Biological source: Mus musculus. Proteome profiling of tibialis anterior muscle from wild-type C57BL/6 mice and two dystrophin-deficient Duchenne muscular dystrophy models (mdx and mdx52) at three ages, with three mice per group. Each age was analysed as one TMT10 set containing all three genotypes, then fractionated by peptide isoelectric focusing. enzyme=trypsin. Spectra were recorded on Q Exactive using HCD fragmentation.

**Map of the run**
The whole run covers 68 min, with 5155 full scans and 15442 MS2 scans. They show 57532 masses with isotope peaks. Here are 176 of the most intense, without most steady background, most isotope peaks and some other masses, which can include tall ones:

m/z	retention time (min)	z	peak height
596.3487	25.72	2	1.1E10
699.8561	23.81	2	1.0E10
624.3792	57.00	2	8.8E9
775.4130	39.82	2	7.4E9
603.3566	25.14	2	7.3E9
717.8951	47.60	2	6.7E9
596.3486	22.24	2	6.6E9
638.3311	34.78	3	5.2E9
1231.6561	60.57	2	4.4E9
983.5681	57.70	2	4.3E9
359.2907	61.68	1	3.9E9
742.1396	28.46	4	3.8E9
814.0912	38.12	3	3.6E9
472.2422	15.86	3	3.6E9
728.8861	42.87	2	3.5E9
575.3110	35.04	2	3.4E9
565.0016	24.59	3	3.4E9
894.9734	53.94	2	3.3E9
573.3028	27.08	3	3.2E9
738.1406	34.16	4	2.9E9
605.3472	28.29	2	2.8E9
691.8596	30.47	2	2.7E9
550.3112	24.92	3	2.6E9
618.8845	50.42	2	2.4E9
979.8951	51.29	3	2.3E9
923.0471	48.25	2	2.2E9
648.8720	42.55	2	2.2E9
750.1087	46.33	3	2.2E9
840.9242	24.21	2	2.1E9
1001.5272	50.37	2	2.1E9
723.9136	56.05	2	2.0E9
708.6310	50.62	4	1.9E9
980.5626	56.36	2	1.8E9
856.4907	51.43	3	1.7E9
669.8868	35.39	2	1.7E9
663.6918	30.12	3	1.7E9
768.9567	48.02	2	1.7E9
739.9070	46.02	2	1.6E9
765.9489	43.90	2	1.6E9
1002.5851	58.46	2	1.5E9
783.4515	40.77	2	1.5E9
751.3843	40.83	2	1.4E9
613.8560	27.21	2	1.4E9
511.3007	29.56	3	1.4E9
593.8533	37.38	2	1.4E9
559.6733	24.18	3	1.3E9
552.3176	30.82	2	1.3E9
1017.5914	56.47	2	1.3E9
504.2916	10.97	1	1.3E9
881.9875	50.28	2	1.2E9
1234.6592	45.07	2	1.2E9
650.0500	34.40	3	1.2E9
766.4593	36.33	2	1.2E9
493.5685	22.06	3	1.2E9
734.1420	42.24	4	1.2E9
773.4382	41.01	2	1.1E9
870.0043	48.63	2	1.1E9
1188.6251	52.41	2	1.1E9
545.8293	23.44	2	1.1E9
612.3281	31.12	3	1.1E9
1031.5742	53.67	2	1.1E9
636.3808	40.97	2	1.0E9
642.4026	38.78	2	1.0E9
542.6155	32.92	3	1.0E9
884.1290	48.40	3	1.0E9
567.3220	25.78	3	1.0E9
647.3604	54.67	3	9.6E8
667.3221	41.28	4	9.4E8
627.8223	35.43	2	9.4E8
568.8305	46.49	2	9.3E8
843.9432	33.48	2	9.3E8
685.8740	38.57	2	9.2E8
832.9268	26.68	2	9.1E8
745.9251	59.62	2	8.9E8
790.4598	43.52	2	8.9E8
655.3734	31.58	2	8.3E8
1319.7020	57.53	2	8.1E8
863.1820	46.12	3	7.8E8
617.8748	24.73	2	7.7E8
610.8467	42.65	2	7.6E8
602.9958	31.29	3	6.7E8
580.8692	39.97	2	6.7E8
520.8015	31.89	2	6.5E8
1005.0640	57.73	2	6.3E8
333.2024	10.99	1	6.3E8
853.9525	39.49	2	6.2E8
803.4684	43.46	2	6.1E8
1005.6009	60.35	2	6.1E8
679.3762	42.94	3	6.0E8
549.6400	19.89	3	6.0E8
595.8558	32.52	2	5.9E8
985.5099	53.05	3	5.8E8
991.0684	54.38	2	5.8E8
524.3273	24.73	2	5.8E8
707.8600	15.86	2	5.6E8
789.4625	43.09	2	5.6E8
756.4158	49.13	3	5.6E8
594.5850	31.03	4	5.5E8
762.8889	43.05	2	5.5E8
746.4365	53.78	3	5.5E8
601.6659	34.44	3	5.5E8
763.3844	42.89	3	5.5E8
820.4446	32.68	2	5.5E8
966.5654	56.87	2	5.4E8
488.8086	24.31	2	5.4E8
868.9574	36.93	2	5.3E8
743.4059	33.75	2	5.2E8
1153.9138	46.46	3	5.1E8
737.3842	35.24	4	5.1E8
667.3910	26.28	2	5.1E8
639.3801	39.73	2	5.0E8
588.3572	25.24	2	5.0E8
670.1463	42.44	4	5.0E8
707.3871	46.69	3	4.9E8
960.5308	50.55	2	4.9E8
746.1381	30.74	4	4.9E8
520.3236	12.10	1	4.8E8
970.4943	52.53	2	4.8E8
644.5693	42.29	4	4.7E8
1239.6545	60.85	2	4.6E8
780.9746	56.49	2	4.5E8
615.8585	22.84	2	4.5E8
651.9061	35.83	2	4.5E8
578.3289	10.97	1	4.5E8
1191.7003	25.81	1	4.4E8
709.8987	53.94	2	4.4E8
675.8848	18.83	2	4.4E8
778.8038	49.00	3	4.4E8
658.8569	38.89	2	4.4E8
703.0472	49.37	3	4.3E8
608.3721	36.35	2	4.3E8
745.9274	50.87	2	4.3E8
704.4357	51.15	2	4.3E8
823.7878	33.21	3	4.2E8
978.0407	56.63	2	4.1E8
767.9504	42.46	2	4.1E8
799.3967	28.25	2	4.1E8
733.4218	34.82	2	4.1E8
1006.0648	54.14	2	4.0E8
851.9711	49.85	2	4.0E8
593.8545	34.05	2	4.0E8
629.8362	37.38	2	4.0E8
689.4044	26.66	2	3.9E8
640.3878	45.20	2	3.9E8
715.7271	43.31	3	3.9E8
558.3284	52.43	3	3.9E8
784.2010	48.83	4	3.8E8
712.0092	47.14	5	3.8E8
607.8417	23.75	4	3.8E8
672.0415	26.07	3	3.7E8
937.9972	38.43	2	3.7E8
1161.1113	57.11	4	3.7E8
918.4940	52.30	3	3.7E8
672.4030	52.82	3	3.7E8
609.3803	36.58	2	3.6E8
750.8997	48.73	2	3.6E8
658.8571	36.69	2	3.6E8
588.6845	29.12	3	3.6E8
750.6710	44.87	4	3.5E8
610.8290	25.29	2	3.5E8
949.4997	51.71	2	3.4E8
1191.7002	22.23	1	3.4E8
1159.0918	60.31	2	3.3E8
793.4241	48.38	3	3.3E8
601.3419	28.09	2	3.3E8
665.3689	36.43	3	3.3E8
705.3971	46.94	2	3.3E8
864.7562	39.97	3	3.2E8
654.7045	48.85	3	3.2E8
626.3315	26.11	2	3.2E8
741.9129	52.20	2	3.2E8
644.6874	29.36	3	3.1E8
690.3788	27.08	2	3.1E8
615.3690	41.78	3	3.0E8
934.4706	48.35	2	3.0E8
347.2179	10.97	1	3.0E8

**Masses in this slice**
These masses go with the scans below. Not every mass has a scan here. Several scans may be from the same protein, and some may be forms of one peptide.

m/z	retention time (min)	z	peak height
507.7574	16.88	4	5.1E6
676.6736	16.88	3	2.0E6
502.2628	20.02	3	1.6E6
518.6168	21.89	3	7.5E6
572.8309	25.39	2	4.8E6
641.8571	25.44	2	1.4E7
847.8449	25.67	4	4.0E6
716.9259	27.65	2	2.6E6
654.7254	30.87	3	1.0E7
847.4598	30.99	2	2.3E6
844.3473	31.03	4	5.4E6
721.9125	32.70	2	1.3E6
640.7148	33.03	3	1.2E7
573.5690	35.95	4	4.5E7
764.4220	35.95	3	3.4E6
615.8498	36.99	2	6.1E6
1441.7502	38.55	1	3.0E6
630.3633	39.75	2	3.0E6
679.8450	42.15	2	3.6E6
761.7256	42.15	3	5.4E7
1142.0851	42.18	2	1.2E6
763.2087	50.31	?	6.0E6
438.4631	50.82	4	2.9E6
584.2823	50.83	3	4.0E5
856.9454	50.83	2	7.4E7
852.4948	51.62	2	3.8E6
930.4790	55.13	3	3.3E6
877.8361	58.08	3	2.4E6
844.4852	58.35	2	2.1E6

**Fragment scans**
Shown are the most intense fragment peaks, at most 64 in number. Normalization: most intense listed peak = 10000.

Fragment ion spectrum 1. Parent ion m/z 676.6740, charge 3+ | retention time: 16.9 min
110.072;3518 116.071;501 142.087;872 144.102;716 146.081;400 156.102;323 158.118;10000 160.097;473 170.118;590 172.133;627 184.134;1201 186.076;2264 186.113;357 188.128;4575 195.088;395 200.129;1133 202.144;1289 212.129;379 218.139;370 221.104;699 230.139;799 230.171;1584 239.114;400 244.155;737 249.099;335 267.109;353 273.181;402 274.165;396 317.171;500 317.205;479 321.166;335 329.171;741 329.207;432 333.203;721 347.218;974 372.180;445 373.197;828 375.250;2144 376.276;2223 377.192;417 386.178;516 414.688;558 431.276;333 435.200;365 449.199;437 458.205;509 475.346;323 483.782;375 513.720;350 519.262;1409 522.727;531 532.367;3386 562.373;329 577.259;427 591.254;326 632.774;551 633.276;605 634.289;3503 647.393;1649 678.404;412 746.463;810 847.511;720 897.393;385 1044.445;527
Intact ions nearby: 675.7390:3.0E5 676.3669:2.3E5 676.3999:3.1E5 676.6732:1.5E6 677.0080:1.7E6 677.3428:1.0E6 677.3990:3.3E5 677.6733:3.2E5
Candidates, best first: {"[+229.1629]-SSDDHGSEHTVDGVK[+229.1629]": "confident, 99%"}
Source protein: Carbonic anhydrase 3 (Ca3, P16015)
Fragment assignments: 110.072: immonium H | 230.171: cleaved tag | 317.205: b1 | 376.276: y1 | 386.178: b5²⁺ | 414.688: b6²⁺ | 449.199: b7-H2O²⁺ | 458.205: b7²⁺ | 475.346: y2 | 483.782: y7-H2O²⁺ | 513.720: b8-H2O²⁺ | 519.262: b3 | 522.727: b8²⁺ | 532.367: y3 | 591.254: b9²⁺ | 632.774: b10-H2O²⁺ | 633.276: b10-H2O²⁺ M+1 | 634.289: b4 | 647.393: y4 | 746.463: y5 | 847.511: y6 | 897.393: b7-H2O | 1044.445: b8

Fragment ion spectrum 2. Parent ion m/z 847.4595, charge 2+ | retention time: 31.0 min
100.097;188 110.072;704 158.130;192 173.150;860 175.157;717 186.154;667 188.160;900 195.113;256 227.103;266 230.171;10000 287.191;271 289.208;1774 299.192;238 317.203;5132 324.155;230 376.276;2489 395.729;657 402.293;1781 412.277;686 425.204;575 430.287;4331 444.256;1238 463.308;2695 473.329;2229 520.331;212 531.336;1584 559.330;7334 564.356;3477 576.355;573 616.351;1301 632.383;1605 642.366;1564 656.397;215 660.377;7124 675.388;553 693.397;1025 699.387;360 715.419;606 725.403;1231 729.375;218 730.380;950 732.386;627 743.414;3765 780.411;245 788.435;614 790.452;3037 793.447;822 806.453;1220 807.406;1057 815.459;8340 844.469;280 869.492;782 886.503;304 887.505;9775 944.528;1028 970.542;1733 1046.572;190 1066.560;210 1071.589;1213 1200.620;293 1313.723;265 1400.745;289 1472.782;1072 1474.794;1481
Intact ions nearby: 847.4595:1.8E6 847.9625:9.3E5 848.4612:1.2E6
Candidates, best first: {"[+229.1629]-SLETM[+15.9949]PPETSK[+229.1629]": "confident, 99%"}
Source protein: Protein SON (Son, Q9QX47)
Fragment assignments: 195.113: internal PP | 227.103: internal PE | 230.171: cleaved tag | 289.208: a1 | 317.203: b1 | 324.155: internal PPE | 376.276: y1 | 395.729: y5²⁺ | 402.293: a2 | 412.277: b2-H2O | 425.204: internal PPET | 430.287: b2 | 444.256: y6²⁺ | 463.308: y2 | 531.336: a3 | 559.330: b3 | 564.356: y3 | 632.383: a4 | 642.366: b4-H2O | 660.377: b4 | 675.388: y4-H2O | 693.397: y4 | 743.414: b5-CH4SO | 790.452: y5 | 807.406: b5 | 815.459: precursor-CH4SO²⁺ | 869.492: y6-H2O | 887.505: y6 | 970.542: y7-CH4SO | 1066.560: b8-CH4SO | 1071.589: y8-CH4SO | 1313.723: y10-CH4SO

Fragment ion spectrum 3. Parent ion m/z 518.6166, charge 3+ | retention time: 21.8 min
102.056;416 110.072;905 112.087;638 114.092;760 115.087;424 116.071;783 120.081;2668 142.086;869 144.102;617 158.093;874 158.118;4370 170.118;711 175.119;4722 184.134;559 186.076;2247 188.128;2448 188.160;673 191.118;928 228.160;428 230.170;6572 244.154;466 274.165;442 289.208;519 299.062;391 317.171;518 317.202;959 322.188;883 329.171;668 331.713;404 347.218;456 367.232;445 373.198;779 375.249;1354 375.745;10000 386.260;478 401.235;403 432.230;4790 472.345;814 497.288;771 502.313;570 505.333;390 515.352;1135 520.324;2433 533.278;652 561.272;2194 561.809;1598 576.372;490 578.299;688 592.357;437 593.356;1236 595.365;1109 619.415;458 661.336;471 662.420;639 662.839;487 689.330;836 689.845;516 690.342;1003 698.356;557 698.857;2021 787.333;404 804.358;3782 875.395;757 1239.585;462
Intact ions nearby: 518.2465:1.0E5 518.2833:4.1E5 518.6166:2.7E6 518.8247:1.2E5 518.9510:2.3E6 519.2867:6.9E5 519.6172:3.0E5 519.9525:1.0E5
Candidates, best first: {"[+229.1629]-SDEQDAFK[+229.1629]R": "confident, 99%"}
Source protein: procollagen-proline 4-dioxygenase (P4ha2, Q5SX75)
Fragment assignments: 102.056: immonium E | 112.087: immonium R-NH3 | 120.081: immonium F | 158.093: y1-NH3 | 175.119: y1 | 230.170: cleaved tag | 289.208: a1 | 317.202: b1 | 331.713: y3-NH3²⁺ | 367.232: y4-NH3²⁺ | 375.745: y4²⁺ | 432.230: b2 | 497.288: y6²⁺ | 505.333: internal FK[+229.1629] | 515.352: y2-NH3 | 533.278: a3 | 561.272: b3 | 561.809: y7²⁺ | 576.372: internal AFK[+229.1629] | 661.336: a4 | 662.420: y3-NH3 | 689.330: b4 | 787.333: b5-NH3 | 804.358: b5 | 875.395: b6

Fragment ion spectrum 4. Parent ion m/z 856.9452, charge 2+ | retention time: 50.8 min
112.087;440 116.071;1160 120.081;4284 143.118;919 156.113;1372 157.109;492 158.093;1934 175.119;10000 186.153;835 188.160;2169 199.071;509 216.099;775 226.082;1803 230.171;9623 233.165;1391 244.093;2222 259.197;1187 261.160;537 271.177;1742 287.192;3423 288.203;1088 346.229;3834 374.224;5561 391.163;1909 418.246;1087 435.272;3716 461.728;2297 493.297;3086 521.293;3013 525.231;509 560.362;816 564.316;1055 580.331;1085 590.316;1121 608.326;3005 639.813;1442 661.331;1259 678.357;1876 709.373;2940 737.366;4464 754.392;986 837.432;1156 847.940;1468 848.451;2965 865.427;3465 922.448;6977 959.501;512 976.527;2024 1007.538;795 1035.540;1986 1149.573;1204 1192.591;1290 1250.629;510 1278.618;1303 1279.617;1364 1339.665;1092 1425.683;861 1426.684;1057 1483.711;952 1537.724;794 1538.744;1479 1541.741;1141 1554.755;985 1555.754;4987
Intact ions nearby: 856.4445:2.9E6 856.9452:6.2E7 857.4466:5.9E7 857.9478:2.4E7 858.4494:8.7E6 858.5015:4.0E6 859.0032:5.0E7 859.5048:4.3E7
Candidates, best first: {"[+229.1629]-GSFSEQGINEFLR": "confident, 99%"}
Source protein: Protein disulfide-isomerase A6 (Pdia6, Q922R8)
Fragment assignments: 112.087: immonium R-NH3 | 120.081: immonium F | 157.109: y1-H2O | 158.093: y1-NH3 | 175.119: y1 | 216.099: internal NE-CO | 226.082: internal NE-H2O | 230.171: cleaved tag | 233.165: internal FL-CO | 244.093: internal NE | 259.197: a1 | 261.160: internal FL | 271.177: y2-NH3 | 287.192: b1 | 288.203: y2 | 346.229: a2 | 374.224: b2 | 391.163: internal NEF | 418.246: y3-NH3 | 435.272: y3 | 493.297: a3 | 521.293: b3 | 564.316: y4 | 580.331: a4 | 590.316: b4-H2O | 608.326: b4 | 661.331: y5-NH3 | 678.357: y5 | 709.373: a5 | 737.366: b5 | 837.432: a6 | 847.940: precursor-H2O²⁺ | 865.427: b6 | 922.448: b7 | 959.501: y8-NH3 | 976.527: y8 | 1007.538: a8 | 1035.540: b8 | 1149.573: b9 | 1192.591: y10 | 1250.629: a10 | 1278.618: b10 | 1279.617: b10 M+1 | 1339.665: y11 | 1425.683: b11 | 1426.684: b11 M+1

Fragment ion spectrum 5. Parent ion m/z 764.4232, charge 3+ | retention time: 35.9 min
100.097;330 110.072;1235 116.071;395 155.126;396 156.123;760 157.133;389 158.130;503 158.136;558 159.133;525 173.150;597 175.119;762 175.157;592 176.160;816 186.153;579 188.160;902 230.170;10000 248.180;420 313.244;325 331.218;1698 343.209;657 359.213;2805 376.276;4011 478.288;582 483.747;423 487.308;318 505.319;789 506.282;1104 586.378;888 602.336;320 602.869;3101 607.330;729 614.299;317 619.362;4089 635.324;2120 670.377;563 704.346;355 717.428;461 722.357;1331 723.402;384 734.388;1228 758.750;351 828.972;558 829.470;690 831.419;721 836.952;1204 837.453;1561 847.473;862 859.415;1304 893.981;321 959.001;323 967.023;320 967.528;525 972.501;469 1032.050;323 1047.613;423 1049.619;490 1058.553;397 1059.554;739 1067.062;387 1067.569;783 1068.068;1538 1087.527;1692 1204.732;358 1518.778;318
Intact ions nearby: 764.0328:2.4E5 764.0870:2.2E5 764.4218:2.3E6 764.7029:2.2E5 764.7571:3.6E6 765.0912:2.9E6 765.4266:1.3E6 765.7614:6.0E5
Candidates, best first: {"[+229.1629]-EFESHLDK[+229.1629]LDNEK[+229.1629]": "confident, 99%"}
Source protein: N-lysine methyltransferase SMYD2 (Smyd2, Q8R5A0)
Fragment assignments: 110.072: immonium H | 230.170: cleaved tag | 331.218: a1 | 359.213: b1 | 376.276: y1 | 478.288: a2 | 487.308: y2-H2O | 505.319: y2 | 506.282: b2 | 586.378: internal LDK[+229.1629] | 602.336: y3-NH3 | 602.869: y6²⁺ | 607.330: a3 | 619.362: y3 | 635.324: b3 | 704.346: b4-H2O | 722.357: b4 | 734.388: y4 | 758.750: precursor-NH3³⁺ | 828.972: y10²⁺ | 829.470: y5-H2O | 831.419: a5 | 836.952: b10²⁺ | 837.453: b10²⁺ M+1 | 847.473: y5 | 859.415: b5 | 893.981: b11²⁺ | 967.023: y12²⁺ | 967.528: y12²⁺ M+1 | 972.501: b6 | 1087.527: b7 | 1204.732: y6

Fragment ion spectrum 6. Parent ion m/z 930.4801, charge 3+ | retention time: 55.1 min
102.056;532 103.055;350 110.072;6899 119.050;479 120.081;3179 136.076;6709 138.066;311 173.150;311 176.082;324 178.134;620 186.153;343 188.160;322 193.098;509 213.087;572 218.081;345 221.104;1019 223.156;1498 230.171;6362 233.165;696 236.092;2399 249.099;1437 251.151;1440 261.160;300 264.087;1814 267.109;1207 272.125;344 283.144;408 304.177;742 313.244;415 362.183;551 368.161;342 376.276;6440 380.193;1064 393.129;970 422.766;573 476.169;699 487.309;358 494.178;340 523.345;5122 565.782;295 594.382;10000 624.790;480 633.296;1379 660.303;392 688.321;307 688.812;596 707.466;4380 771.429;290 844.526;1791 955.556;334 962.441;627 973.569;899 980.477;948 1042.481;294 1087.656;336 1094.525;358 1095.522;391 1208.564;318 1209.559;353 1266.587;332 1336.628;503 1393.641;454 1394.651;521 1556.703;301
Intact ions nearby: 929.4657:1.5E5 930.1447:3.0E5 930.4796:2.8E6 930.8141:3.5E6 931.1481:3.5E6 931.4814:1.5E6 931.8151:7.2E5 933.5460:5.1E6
Candidates, best first: {"[+229.1629]-YETEK[+100.0160]NNGAGYFLEHLAFK[+229.1629]": "fairly confident, 90%"}
Source protein: Cytochrome b-c1 complex subunit 1, mitochondrial (Uqcrc1, Q9CZ13)
Fragment assignments: 102.056: immonium E | 110.072: immonium H | 120.081: immonium F | 136.076: immonium Y | 223.156: internal HL-CO | 230.171: cleaved tag | 233.165: internal FL-CO | 249.099: internal EH-H2O | 251.151: internal HL | 261.160: internal FL | 267.109: internal EH | 362.183: internal LEH-H2O | 368.161: internal GYF | 376.276: y1 | 380.193: internal LEH | 422.766: y5²⁺ | 523.345: y2 | 594.382: y3 | 633.296: b8²⁺ | 660.303: b9-NH3²⁺ | 688.321: b10-H2O²⁺ | 688.812: b10-NH3²⁺ | 707.466: y4 | 844.526: y5 | 955.556: y6-H2O | 973.569: y6 | 980.477: b5 | 1094.525: b6 | 1095.522: b6 M+1 | 1208.564: b7 | 1209.559: b7 M+1 | 1336.628: b9 | 1393.641: b10 | 1394.651: b10 M+1 | 1556.703: b11

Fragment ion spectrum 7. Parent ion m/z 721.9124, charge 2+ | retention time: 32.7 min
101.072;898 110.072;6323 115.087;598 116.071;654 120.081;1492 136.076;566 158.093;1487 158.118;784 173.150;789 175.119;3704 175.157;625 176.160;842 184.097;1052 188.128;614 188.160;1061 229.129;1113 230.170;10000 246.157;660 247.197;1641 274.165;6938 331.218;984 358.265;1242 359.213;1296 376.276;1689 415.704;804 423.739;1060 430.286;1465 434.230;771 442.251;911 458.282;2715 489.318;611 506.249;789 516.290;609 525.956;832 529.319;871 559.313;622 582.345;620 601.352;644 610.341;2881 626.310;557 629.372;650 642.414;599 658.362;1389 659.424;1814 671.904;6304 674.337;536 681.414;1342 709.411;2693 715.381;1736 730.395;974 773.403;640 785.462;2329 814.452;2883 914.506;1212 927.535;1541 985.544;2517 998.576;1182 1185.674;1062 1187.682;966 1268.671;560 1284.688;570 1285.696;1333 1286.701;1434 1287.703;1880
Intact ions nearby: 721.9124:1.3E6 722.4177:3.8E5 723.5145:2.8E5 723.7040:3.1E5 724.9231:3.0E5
Candidates, best first: {"[+229.1629]-K[+100.0160]AEGVLAAQAR": "fairly confident, 90%"}
Source protein: Laminin subunit beta-2 (Lamb2, Q61292)
Fragment assignments: 101.072: immonium Q | 158.093: y1-NH3 | 175.119: y1 | 229.129: y2-NH3 | 230.170: cleaved tag | 246.157: y2 | 430.286: a1 | 458.282: b1 | 516.290: y5 | 529.319: b2 | 629.372: y6 | 658.362: b3 | 715.381: b4 | 785.462: y8 | 814.452: b5 | 914.506: y9 | 927.535: b6 | 985.544: y10 | 998.576: b7

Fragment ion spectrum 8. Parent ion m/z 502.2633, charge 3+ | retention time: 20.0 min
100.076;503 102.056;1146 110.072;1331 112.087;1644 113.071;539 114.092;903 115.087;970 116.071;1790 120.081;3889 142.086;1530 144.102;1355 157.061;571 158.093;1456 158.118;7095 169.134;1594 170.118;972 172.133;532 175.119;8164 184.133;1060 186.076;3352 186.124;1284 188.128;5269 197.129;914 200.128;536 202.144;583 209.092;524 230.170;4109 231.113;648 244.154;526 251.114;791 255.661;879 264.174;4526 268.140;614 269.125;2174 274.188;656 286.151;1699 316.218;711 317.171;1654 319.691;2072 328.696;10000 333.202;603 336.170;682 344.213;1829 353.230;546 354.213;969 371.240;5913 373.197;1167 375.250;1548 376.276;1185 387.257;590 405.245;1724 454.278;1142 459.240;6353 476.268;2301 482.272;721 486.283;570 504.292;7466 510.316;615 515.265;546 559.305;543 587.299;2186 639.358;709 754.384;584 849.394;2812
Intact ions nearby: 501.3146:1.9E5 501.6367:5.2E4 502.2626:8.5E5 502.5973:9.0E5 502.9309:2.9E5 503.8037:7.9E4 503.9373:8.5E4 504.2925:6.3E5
Candidates, best first: {"[+229.1629]-NDQFDERPVR": "confident, 99%"}
Source protein: Phosphatidylinositol N-acetylglucosaminyltransferase subunit Q (Pigq, Q9QYT7)
Fragment assignments: 102.056: immonium E | 112.087: immonium R-NH3 | 120.081: immonium F | 158.093: y1-NH3 | 169.134: internal PV-CO | 175.119: y1 | 186.124: y3²⁺ | 197.129: internal PV | 230.170: cleaved tag | 255.661: y4-NH3²⁺ | 264.174: y4²⁺ | 268.140: internal ER-H2O | 274.188: y2 | 286.151: internal ER | 316.218: a1 | 319.691: y5-H2O²⁺ | 328.696: y5²⁺ | 344.213: b1 | 353.230: y3-H2O | 354.213: y3-NH3 | 371.240: y3 | 459.240: b2 | 482.272: internal ERPV | 510.316: y4-NH3 | 515.265: y8-NH3²⁺ | 559.305: a3 | 587.299: b3 | 639.358: y5-NH3 | 754.384: y6-NH3 | 849.394: b5

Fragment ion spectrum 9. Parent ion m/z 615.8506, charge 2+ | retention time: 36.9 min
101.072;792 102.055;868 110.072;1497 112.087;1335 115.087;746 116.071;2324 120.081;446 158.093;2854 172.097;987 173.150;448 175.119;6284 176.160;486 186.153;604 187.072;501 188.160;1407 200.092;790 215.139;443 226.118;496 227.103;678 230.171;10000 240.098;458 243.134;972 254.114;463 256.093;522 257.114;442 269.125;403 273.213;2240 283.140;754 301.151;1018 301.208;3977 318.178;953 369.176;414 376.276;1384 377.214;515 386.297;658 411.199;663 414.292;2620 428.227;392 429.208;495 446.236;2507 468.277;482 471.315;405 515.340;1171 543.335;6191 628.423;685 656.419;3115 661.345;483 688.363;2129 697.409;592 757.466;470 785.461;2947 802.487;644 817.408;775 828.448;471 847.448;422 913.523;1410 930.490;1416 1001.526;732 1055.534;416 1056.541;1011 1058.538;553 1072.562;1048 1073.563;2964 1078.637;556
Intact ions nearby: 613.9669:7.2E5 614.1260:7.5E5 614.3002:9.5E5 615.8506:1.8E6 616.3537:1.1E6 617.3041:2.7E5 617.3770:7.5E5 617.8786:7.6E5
Candidates, best first: {"[+229.1629]-ALELEQE[+14.0157]R": "fairly confident, 90%"}
Source protein: Radixin (Rdx, P26043) (or a close relative)
Fragment assignments: 101.072: immonium Q | 102.055: immonium E | 112.087: immonium R-NH3 | 158.093: y1-NH3 | 175.119: y1 | 215.139: internal LE-CO | 230.171: cleaved tag | 243.134: internal LE | 273.213: a1 | 301.151: y2-NH3 | 301.208: b1 | 318.178: y2 | 386.297: a2 | 414.292: b2 | 428.227: y3-H2O | 429.208: y3-NH3 | 446.236: y3 | 515.340: a3 | 543.335: b3 | 628.423: a4 | 656.419: b4 | 688.363: y5 | 757.466: a5 | 785.461: b5 | 817.408: y6 | 913.523: b6 | 930.490: y7

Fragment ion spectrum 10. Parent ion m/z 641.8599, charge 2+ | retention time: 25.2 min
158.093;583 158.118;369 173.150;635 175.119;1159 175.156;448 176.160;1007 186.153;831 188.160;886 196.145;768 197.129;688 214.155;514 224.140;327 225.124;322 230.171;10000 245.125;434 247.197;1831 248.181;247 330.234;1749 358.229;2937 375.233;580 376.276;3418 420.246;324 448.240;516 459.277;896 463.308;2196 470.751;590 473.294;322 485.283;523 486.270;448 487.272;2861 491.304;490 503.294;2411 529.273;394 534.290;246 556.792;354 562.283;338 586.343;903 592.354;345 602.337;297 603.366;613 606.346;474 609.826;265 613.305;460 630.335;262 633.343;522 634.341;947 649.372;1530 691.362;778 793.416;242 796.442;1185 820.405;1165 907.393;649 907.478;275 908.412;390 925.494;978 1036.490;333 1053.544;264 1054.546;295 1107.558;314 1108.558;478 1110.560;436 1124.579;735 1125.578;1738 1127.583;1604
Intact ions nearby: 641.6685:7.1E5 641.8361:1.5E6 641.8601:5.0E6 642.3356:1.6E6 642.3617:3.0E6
Candidates, best first: {"[+229.1629]-QEFGESK[+229.1629]": "confident, 99%"}
Source protein: Methylmalonyl-CoA mutase, mitochondrial (Mmut, P16332)
Fragment assignments: 230.171: cleaved tag | 330.234: a1 | 358.229: b1 | 376.276: y1 | 459.277: a2 | 463.308: y2 | 487.272: b2 | 592.354: y3 | 606.346: a3 | 633.343: precursor-NH3²⁺ | 634.341: b3 | 649.372: y4 | 691.362: b4 | 796.442: y5 | 820.405: b5 | 907.478: y6-H2O

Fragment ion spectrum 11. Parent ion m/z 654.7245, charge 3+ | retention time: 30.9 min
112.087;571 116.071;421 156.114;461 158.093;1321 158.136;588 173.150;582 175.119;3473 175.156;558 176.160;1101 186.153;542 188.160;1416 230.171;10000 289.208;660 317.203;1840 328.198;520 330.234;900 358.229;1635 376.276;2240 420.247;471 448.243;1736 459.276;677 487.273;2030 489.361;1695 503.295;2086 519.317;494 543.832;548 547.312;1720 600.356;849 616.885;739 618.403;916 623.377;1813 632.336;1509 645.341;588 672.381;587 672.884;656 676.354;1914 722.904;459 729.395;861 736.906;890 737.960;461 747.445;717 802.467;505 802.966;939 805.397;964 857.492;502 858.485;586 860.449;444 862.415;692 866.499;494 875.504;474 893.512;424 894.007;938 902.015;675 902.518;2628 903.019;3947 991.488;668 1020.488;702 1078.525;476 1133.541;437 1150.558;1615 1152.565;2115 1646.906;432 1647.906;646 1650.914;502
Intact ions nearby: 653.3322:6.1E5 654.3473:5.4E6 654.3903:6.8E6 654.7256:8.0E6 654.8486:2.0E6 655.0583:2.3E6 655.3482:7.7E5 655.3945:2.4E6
Candidates, best first: {"[+229.1629]-QELEK[+229.1629]QEELK[+229.1629] isolated at M+1": "confident, 99%"}
Source protein: Cullin-associated NEDD8-dissociated protein 2 (Cand2, Q6ZQ73)
Fragment assignments: 230.171: cleaved tag | 330.234: a1 | 358.229: b1 | 376.276: y1 | 459.276: a2 | 487.273: b2 | 489.361: y2 | 543.832: b5²⁺ | 600.356: b3 | 616.885: y6²⁺ | 618.403: y3 | 672.381: b7²⁺ | 672.884: b7²⁺ M+1 | 729.395: b4 | 736.906: b8²⁺ | 747.445: y4 | 802.467: y9²⁺ | 802.966: y9²⁺ M+1 | 857.492: y5-H2O | 858.485: y5-NH3 | 875.504: y5

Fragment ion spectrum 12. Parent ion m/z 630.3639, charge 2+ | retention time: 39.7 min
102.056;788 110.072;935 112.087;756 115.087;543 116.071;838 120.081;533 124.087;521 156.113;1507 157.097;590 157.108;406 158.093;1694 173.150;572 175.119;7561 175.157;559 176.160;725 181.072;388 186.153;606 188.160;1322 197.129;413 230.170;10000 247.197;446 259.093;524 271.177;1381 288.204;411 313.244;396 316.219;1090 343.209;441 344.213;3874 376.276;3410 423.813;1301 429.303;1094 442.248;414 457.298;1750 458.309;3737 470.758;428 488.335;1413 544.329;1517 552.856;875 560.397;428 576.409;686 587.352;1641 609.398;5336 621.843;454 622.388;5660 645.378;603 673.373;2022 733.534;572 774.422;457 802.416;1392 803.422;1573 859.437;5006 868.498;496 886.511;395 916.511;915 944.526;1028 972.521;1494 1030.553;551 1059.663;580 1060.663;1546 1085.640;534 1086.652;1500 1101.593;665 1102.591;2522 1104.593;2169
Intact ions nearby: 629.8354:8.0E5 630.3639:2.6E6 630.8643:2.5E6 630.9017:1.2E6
Candidates, best first: {"[+229.1629]-NLSEEGLLR": "confident, 99%"}
Source protein: General transcription factor 3C polypeptide 1 (Gtf3c1, Q8K284)
Fragment assignments: 102.056: immonium E | 112.087: immonium R-NH3 | 157.108: y1-H2O | 158.093: y1-NH3 | 175.119: y1 | 230.170: cleaved tag | 259.093: internal EE | 271.177: y2-NH3 | 288.204: y2 | 316.219: a1 | 344.213: b1 | 429.303: a2 | 457.298: b2 | 458.309: y4 | 544.329: b3 | 587.352: y5 | 621.843: precursor-NH3²⁺ | 645.378: a4 | 673.373: b4 | 774.422: a5 | 802.416: b5 | 803.422: y7 | 859.437: b6 | 916.511: y8 | 944.526: a7 | 972.521: b7

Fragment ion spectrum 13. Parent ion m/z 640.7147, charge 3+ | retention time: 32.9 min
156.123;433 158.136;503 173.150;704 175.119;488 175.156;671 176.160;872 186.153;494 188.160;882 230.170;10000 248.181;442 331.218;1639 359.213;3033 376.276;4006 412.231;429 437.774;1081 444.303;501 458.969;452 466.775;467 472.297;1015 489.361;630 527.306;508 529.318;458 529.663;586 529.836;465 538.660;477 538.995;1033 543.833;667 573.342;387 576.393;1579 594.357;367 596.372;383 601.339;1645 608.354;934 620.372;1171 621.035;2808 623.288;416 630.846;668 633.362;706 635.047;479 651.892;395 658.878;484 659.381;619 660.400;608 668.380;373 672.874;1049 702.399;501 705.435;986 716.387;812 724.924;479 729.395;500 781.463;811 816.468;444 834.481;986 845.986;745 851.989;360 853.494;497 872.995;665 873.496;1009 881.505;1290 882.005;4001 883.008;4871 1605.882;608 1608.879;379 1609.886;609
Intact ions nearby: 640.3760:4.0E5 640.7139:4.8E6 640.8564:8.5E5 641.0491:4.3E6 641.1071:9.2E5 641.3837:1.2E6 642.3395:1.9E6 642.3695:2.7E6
Candidates, best first: {"[+229.1629]-ELEQK[+229.1629]EESIK[+229.1629]": "confident, 99%"}
Source protein: Dystonin (Dst, Q91ZU6)
Fragment assignments: 230.170: cleaved tag | 331.218: a1 | 359.213: b1 | 376.276: y1 | 444.303: a2 | 472.297: b2 | 489.361: y2 | 543.833: b5²⁺ | 573.342: a3 | 576.393: y3 | 596.372: y6²⁺ | 601.339: b3 | 608.354: b6²⁺ | 651.892: y7-NH3²⁺ | 660.400: y7²⁺ | 672.874: b7²⁺ | 705.435: y4 | 716.387: b8²⁺ | 724.924: y8²⁺ | 729.395: b4 | 781.463: y9²⁺ | 816.468: y5-H2O | 834.481: y5

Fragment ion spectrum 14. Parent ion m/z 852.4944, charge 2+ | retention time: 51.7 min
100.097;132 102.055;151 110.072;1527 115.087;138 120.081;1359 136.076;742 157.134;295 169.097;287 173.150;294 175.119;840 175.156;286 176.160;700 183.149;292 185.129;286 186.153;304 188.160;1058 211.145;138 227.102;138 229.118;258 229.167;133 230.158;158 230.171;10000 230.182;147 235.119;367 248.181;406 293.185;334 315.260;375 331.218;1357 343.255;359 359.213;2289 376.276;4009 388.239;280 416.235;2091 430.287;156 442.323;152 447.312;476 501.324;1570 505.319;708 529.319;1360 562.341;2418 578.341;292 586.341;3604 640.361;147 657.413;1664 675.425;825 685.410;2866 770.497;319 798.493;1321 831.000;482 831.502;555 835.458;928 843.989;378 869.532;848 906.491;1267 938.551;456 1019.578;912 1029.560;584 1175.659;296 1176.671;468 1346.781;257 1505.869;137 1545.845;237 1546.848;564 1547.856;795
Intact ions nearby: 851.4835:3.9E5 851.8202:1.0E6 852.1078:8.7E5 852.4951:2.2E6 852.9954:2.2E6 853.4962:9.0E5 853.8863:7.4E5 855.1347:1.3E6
Candidates, best first: {"[+229.1629]-EGLGVIAC[+57.0215]IGEK[+229.1629]": "confident, 99%"}
Source protein: Triosephosphate isomerase (Tpi1, P17751)
Fragment assignments: 102.055: immonium E | 157.134: internal IA-CO | 185.129: internal IA | 230.171: cleaved tag | 331.218: a1 | 359.213: b1 | 376.276: y1 | 388.239: a2 | 416.235: b2 | 501.324: a3 | 505.319: y2 | 529.319: b3 | 562.341: y3 | 586.341: b4 | 657.413: y4-H2O | 675.425: y4 | 685.410: b5 | 770.497: a6 | 798.493: b6 | 835.458: y5 | 869.532: b7 | 906.491: y6 | 1019.578: y7 | 1029.560: b8 | 1175.659: y9

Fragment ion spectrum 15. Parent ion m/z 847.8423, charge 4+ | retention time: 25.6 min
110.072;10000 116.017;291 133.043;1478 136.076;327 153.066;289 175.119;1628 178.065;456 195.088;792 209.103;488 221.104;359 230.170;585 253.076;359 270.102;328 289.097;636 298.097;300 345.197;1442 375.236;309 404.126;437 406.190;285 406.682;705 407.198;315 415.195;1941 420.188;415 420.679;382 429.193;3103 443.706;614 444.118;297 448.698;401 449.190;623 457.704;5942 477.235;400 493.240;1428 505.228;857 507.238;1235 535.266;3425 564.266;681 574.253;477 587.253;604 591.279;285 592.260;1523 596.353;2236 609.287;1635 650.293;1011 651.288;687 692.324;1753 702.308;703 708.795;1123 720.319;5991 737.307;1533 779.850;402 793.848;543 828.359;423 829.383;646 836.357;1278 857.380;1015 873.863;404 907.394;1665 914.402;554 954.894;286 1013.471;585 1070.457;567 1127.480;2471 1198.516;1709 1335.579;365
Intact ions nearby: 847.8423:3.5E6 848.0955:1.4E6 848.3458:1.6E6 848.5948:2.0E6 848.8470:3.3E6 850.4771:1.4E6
Candidates, best first: {"[+229.1629]-DC[+57.0215]SQHGVC[+57.0215]QDGLC[+57.0215]M[+15.9949]C[+57.0215]HAGYAGEDC[+57.0215]SIR": "confident, 99%"}
Source protein: Tenascin XB (Tnxb, A0A5F8MPH8)
Fragment assignments: 110.072: immonium H | 133.043: immonium C(cam) | 136.076: immonium Y | 175.119: y1 | 195.088: internal HG | 209.103: internal HA | 230.170: cleaved tag | 270.102: internal C[+57.0215]H-CO | 289.097: internal C[+57.0215]Q | 298.097: internal C[+57.0215]H | 345.197: b1 | 375.236: y3 | 404.126: internal C[+57.0215]QD | 420.188: b5-H2O²⁺ | 420.679: b5-NH3²⁺ | 429.193: b5²⁺ | 448.698: b6-H2O²⁺ | 449.190: b6-NH3²⁺ | 457.704: b6²⁺ | 477.235: a2 | 505.228: b2 | 507.238: b7²⁺ | 535.266: y4 | 564.266: a3 | 574.253: b3-H2O | 587.253: b8²⁺ | 592.260: b3 | 650.293: y5 | 651.288: b9²⁺ | 692.324: a4 | 702.308: b4-H2O | 708.795: b10²⁺ | 720.319: b4 | 737.307: b11²⁺ | 793.848: b12²⁺ | 829.383: a5 | 836.357: y7 | 857.380: b5 | 873.863: b13²⁺ | 907.394: y8 | 914.402: b6 | 1013.471: b7 | 1070.457: y9 | 1127.480: y10 | 1198.516: y11 | 1335.579: y12

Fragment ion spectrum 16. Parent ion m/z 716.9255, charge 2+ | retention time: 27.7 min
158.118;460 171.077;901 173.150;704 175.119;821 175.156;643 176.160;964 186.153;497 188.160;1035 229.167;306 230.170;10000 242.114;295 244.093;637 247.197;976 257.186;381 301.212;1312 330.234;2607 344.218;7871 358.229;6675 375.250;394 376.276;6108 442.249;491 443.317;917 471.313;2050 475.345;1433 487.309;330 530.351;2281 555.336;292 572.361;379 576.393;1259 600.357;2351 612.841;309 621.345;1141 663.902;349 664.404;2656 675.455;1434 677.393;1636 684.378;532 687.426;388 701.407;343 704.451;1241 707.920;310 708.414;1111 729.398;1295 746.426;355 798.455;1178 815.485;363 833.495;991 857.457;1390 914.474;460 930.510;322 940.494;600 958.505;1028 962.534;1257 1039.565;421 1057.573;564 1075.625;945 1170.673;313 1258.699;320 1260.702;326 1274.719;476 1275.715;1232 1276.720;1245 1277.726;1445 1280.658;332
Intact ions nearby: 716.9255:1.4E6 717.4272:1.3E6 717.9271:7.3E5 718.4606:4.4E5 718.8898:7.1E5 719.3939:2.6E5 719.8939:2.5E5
Candidates, best first: {"[+229.1629]-QIEEQTVK[+229.1629]": "confident, 99%"}
Source protein: Radixin (Rdx, P26043)
Fragment assignments: 230.170: cleaved tag | 330.234: a1 | 344.218: y4-NH3²⁺ | 358.229: b1 | 376.276: y1 | 443.317: a2 | 471.313: b2 | 475.345: y2 | 572.361: a3 | 576.393: y3 | 600.357: b3 | 687.426: y4-NH3 | 701.407: a4 | 704.451: y4 | 707.920: precursor-H2O²⁺ | 708.414: precursor-NH3²⁺ | 729.398: b4 | 815.485: y5-H2O | 833.495: y5 | 857.457: b5 | 930.510: a6 | 940.494: b6-H2O | 958.505: b6 | 962.534: y6 | 1039.565: b7-H2O | 1057.573: b7 | 1075.625: y7

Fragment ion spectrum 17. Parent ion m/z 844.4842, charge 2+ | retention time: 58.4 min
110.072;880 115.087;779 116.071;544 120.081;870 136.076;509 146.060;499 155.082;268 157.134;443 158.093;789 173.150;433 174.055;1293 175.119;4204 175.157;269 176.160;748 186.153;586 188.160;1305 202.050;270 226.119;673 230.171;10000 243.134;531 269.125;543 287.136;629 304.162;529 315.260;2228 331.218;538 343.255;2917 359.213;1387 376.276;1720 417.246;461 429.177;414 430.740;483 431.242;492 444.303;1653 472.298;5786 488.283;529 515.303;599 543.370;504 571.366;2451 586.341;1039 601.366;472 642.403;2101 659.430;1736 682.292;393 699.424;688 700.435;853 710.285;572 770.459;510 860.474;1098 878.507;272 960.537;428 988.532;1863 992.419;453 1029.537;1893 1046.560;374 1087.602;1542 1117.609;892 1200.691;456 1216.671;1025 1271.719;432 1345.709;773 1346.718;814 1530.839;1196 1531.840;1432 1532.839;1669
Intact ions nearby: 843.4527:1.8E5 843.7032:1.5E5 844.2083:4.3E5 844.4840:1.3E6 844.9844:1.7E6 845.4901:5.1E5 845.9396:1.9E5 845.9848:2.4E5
Candidates, best first: {"[+229.1629]-LEVAW[+31.9898]QVLALER": "fairly confident, 90%"}
Source protein: Tumor necrosis factor alpha-induced protein 2 (Tnfaip2, Q61333)
Fragment assignments: 158.093: y1-NH3 | 175.119: y1 | 230.171: cleaved tag | 243.134: internal LE | 287.136: y2-NH3 | 304.162: y2 | 315.260: a1 | 343.255: b1 | 417.246: y3 | 444.303: a2 | 472.298: b2 | 488.283: y4 | 543.370: a3 | 571.366: b3 | 601.366: y5 | 642.403: b4 | 700.435: y6 | 860.474: b5 | 960.537: a6 | 988.532: b6 | 1029.537: y8-NH3 | 1046.560: y8 | 1087.602: b7 | 1117.609: y9 | 1200.691: b8 | 1216.671: y10 | 1271.719: b9 | 1345.709: y11 | 1346.718: y11 M+1

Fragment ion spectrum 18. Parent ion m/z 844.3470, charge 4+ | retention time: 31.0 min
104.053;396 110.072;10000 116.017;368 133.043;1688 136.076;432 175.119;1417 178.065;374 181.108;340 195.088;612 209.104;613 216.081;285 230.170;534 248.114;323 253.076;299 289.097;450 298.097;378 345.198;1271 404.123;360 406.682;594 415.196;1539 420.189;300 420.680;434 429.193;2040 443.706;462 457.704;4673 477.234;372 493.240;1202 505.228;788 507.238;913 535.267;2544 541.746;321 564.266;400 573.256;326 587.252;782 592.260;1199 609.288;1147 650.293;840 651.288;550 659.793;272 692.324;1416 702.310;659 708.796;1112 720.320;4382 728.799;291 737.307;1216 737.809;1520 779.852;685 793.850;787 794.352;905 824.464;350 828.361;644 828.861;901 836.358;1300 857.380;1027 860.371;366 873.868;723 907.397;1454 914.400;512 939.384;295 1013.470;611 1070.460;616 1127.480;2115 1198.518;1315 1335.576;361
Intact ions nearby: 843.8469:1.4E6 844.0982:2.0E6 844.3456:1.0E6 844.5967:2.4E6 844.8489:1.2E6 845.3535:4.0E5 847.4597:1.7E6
Candidates, best first: {"[+229.1629]-DC[+57.0215]SQHGVC[+57.0215]QDGLC[+57.0215]MC[+57.0215]HAGYAGEDC[+57.0215]SIR isolated at M+2": "confident, 99%"}
Source protein: Tenascin XB (Tnxb, A0A5F8MPH8)
Fragment assignments: 104.053: immonium M | 110.072: immonium H | 133.043: immonium C(cam) | 136.076: immonium Y | 175.119: y1 | 181.108: internal HA-CO | 195.088: internal HG | 209.104: internal HA | 230.170: cleaved tag | 289.097: internal C[+57.0215]Q | 298.097: internal C[+57.0215]H | 345.198: b1 | 404.123: internal C[+57.0215]QD | 420.189: b5-H2O²⁺ | 420.680: b5-NH3²⁺ | 429.193: b5²⁺ | 457.704: b6²⁺ | 477.234: a2 | 505.228: b2 | 507.238: b7²⁺ | 535.267: y4 | 564.266: a3 | 587.252: b8²⁺ | 592.260: b3 | 650.293: y5 | 651.288: b9²⁺ | 692.324: a4 | 702.310: b4-H2O | 708.796: b10²⁺ | 720.320: b4 | 728.799: b11-NH3²⁺ | 737.307: b11²⁺ | 737.809: b11²⁺ M+1 | 793.850: b12²⁺ | 794.352: b12²⁺ M+1 | 836.358: y7 | 857.380: b5 | 873.868: b13²⁺ | 907.397: y8 | 914.400: b6 | 939.384: b14²⁺ | 1013.470: b7 | 1070.460: y9 | 1127.480: y10 | 1198.518: y11 | 1335.576: y12

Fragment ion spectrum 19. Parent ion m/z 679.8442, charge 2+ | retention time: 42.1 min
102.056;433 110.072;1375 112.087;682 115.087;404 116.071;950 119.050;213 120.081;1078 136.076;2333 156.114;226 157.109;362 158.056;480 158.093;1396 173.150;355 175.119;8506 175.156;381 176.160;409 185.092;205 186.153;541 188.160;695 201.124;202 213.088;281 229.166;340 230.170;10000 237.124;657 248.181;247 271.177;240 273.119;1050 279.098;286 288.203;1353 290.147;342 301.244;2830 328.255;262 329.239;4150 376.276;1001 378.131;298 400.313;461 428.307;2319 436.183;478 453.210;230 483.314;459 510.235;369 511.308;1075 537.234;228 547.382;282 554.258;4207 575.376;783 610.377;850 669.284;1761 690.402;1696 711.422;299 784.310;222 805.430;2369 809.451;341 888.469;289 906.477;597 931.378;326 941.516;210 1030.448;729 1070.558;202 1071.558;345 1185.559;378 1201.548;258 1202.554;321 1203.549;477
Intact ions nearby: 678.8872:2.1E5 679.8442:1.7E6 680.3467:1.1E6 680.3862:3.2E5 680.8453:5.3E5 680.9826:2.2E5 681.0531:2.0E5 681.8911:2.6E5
Candidates, best first: {"[+229.1629]-VVFDDTYDR": "confident, 99%"}
Source protein: Carbonic anhydrase 3 (Ca3, P16015)
Fragment assignments: 112.087: immonium R-NH3 | 120.081: immonium F | 136.076: immonium Y | 157.109: y1-H2O | 158.093: y1-NH3 | 175.119: y1 | 230.170: cleaved tag | 273.119: y2-NH3 | 279.098: internal YD | 290.147: y2 | 301.244: a1 | 329.239: b1 | 378.131: internal FDD | 400.313: a2 | 428.307: b2 | 436.183: y3-NH3 | 453.210: y3 | 537.234: y4-NH3 | 547.382: a3 | 554.258: y4 | 575.376: b3 | 669.284: y5 | 690.402: b4 | 784.310: y6 | 805.430: b5 | 888.469: b6-H2O | 906.477: b6 | 931.378: y7 | 1030.448: y8

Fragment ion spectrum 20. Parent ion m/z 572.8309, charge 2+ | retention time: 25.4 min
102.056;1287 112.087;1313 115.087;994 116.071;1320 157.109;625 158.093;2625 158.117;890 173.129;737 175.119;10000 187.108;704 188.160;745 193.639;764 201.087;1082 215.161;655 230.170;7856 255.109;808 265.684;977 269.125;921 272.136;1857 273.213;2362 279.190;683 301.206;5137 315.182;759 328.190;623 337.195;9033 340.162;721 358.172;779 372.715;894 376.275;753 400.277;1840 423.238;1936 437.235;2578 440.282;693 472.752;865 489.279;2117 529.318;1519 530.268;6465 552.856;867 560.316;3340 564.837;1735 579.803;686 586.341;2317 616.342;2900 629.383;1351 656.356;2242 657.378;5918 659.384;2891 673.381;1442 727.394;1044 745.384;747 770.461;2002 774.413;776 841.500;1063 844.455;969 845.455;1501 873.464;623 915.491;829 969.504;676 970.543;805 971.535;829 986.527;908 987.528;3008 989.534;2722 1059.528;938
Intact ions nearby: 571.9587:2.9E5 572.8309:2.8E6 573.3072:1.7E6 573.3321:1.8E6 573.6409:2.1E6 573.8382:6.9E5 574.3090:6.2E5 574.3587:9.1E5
Candidates, best first: {"[+229.1629]-AVEGAIAER": "confident, 99%"}
Source protein: Zinc finger protein ZPR1 (Zpr1, Q62384)
Fragment assignments: 102.056: immonium E | 112.087: immonium R-NH3 | 157.109: y1-H2O | 158.093: y1-NH3 | 175.119: y1 | 230.170: cleaved tag | 273.213: a1 | 301.206: b1 | 358.172: y3-NH3 | 400.277: b2 | 529.318: b3 | 586.341: b4 | 616.342: y6 | 629.383: a5 | 657.378: b5 | 745.384: y7 | 770.461: b6 | 841.500: b7 | 844.455: y8 | 970.543: b8

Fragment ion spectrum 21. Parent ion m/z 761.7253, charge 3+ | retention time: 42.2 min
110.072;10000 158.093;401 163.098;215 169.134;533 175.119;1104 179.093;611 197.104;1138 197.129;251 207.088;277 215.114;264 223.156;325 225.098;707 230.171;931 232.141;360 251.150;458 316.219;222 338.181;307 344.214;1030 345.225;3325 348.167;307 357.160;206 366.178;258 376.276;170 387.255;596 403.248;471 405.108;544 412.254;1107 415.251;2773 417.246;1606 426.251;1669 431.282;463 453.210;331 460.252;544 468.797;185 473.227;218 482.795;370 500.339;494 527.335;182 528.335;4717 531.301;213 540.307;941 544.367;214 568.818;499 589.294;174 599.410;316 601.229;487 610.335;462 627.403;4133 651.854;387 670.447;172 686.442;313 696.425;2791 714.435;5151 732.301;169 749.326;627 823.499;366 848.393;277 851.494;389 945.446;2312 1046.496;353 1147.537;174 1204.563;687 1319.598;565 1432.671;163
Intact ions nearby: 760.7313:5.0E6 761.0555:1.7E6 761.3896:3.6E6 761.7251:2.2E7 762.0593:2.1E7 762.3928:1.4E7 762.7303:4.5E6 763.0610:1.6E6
Candidates, best first: {"[+229.1629]-NALVSHLDGTTPVC[+57.0215]EDIGR": "confident, 99%"}
Source protein: Cytochrome b-c1 complex subunit 1, mitochondrial (Uqcrc1, Q9CZ13)
Fragment assignments: 110.072: immonium H | 158.093: y1-NH3 | 169.134: internal PV-CO | 175.119: y1 | 197.104: internal SH-CO | 197.129: internal PV | 207.088: internal SH-H2O | 215.114: y2-NH3 | 223.156: internal HL-CO | 225.098: internal SH | 230.171: cleaved tag | 232.141: y2 | 251.150: internal HL | 316.219: a1 | 338.181: internal SHL | 344.214: b1 | 345.225: y3 | 357.160: internal PVC[+57.0215] | 366.178: internal HLD | 387.255: a2 | 405.108: internal C[+57.0215]ED | 415.251: b2 | 417.246: b6-H2O²⁺ | 426.251: b6²⁺ | 453.210: internal SHLD | 460.252: y4 | 473.227: y8²⁺ | 482.795: b7²⁺ | 500.339: a3 | 528.335: b3 | 531.301: b8-H2O²⁺ | 540.307: b8²⁺ | 568.818: b9²⁺ | 589.294: y5 | 599.410: a4 | 601.229: internal PVC[+57.0215]ED | 610.335: b10-H2O²⁺ | 627.403: b4 | 686.442: a5 | 696.425: b5-H2O | 714.435: b5 | 732.301: y6-NH3 | 749.326: y6 | 823.499: a6 | 848.393: y7 | 851.494: b6 | 945.446: y8 | 1046.496: y9 | 1147.537: y10 | 1204.563: y11 | 1319.598: y12 | 1432.671: y13

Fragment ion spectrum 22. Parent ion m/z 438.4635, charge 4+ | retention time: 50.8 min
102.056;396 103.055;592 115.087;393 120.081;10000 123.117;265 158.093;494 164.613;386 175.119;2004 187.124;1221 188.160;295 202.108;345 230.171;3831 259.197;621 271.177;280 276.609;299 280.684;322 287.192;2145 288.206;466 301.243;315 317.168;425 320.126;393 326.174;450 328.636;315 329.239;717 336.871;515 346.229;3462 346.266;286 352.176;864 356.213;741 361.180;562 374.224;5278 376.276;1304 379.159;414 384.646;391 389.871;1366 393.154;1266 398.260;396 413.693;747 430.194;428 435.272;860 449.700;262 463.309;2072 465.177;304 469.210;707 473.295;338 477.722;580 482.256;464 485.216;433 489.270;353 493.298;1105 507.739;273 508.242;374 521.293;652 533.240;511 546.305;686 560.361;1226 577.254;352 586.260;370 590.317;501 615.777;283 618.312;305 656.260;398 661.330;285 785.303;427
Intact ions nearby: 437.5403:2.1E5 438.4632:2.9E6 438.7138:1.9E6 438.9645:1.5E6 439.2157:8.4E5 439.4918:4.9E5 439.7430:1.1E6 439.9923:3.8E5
Against scan 4, the neutral mass is about 37.95 Da heavier. Recurring here: that scan's b1, b2, b3, y1, y2 and y3.
Candidates, best first: {"[+229.1629]-GSFSEQGINEFLR with a calcium ion in place of two protons (+37.947 Da) (unlocalised)": "fairly confident, 90%"}
Source protein: Protein disulfide-isomerase A6 (Pdia6, Q922R8)
Fragment assignments: 102.056: immonium E | 120.081: immonium F | 158.093: y1-NH3 | 175.119: y1 | 230.171: cleaved tag | 259.197: a1 | 271.177: y2-NH3 | 287.192: b1 | 288.206: y2 | 346.229: a2 | 356.213: b2-H2O | 374.224: b2 | 435.272: y3 | 493.298: a3 | 507.739: y8²⁺ | 521.293: b3 | 590.317: b4-H2O | 615.777: y10²⁺

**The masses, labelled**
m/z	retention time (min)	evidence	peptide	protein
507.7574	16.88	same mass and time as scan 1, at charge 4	[+229.1629]-SSDDHGSEHTVDGVK[+229.1629]	Ca3
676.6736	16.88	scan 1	[+229.1629]-SSDDHGSEHTVDGVK[+229.1629]	Ca3
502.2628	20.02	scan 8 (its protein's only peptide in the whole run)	[+229.1629]-NDQFDERPVR	Pigq (rests on one peptide)
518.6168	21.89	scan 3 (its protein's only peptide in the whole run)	[+229.1629]-SDEQDAFK[+229.1629]R	P4ha2 (rests on one peptide)
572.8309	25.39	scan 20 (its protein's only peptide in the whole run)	[+229.1629]-AVEGAIAER	Zpr1 (rests on one peptide)
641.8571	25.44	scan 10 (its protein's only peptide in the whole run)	[+229.1629]-QEFGESK[+229.1629]	Mmut (rests on one peptide)
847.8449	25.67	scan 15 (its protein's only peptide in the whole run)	[+229.1629]-DC[+57.0215]SQHGVC[+57.0215]QDGLC[+57.0215]M[+15.9949]C[+57.0215]HAGYAGEDC[+57.0215]SIR	Tnxb (rests on one peptide)
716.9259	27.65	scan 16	[+229.1629]-QIEEQTVK[+229.1629]	Rdx
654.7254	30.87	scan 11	[+229.1629]-QELEK[+229.1629]QEELK[+229.1629] isolated at M+1	Cand2
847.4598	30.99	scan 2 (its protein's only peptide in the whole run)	[+229.1629]-SLETM[+15.9949]PPETSK[+229.1629]	Son (rests on one peptide)
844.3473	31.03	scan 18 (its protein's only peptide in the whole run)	[+229.1629]-DC[+57.0215]SQHGVC[+57.0215]QDGLC[+57.0215]MC[+57.0215]HAGYAGEDC[+57.0215]SIR isolated at M+2	Tnxb (rests on one peptide)
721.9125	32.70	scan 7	[+229.1629]-K[+100.0160]AEGVLAAQAR	Lamb2
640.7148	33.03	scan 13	[+229.1629]-ELEQK[+229.1629]EESIK[+229.1629]	Dst
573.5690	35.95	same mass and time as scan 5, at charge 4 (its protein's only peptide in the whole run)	[+229.1629]-EFESHLDK[+229.1629]LDNEK[+229.1629]	Smyd2 (rests on one peptide)
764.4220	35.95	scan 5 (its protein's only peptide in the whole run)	[+229.1629]-EFESHLDK[+229.1629]LDNEK[+229.1629]	Smyd2 (rests on one peptide)
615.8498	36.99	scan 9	[+229.1629]-ALELEQE[+14.0157]R	Rdx (or a close relative)
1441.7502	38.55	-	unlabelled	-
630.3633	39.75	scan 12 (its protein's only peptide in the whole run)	[+229.1629]-NLSEEGLLR	Gtf3c1 (rests on one peptide)
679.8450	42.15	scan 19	[+229.1629]-VVFDDTYDR	Ca3
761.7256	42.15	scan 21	[+229.1629]-NALVSHLDGTTPVC[+57.0215]EDIGR	Uqcrc1
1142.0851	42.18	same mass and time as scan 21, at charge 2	[+229.1629]-NALVSHLDGTTPVC[+57.0215]EDIGR	Uqcrc1
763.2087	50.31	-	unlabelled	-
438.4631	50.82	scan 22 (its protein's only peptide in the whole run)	[+229.1629]-GSFSEQGINEFLR plus a calcium ion in place of two protons (+37.947 Da), site not determined	Pdia6 (rests on one peptide)
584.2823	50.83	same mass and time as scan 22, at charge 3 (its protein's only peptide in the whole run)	[+229.1629]-GSFSEQGINEFLR + a calcium ion in place of two protons (+37.947 Da) (site open)	Pdia6 (rests on one peptide)
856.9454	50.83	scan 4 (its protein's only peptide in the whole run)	[+229.1629]-GSFSEQGINEFLR	Pdia6 (rests on one peptide)
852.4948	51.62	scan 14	[+229.1629]-EGLGVIAC[+57.0215]IGEK[+229.1629]	Tpi1
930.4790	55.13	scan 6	[+229.1629]-YETEK[+100.0160]NNGAGYFLEHLAFK[+229.1629]	Uqcrc1
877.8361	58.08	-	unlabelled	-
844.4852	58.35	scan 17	[+229.1629]-LEVAW[+31.9898]QVLALER	Tnfaip2

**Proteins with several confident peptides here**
- Scans 1 and 19: 2 peptides of Carbonic anhydrase 3 (Ca3, P16015). These scans cover residues 68-76 and 99-113 of its 260 residues.
- Scans 6 and 21: 2 peptides of Cytochrome b-c1 complex subunit 1, mitochondrial (Uqcrc1, Q9CZ13). These scans cover residues 81-99 and 397-415 of its 480 residues.
- Scans 9 and 16: 2 peptides of Radixin (Rdx, P26043). These scans cover residues 353-360 and 372-379 of its 583 residues. 1 of the peptides could also come from a close relative.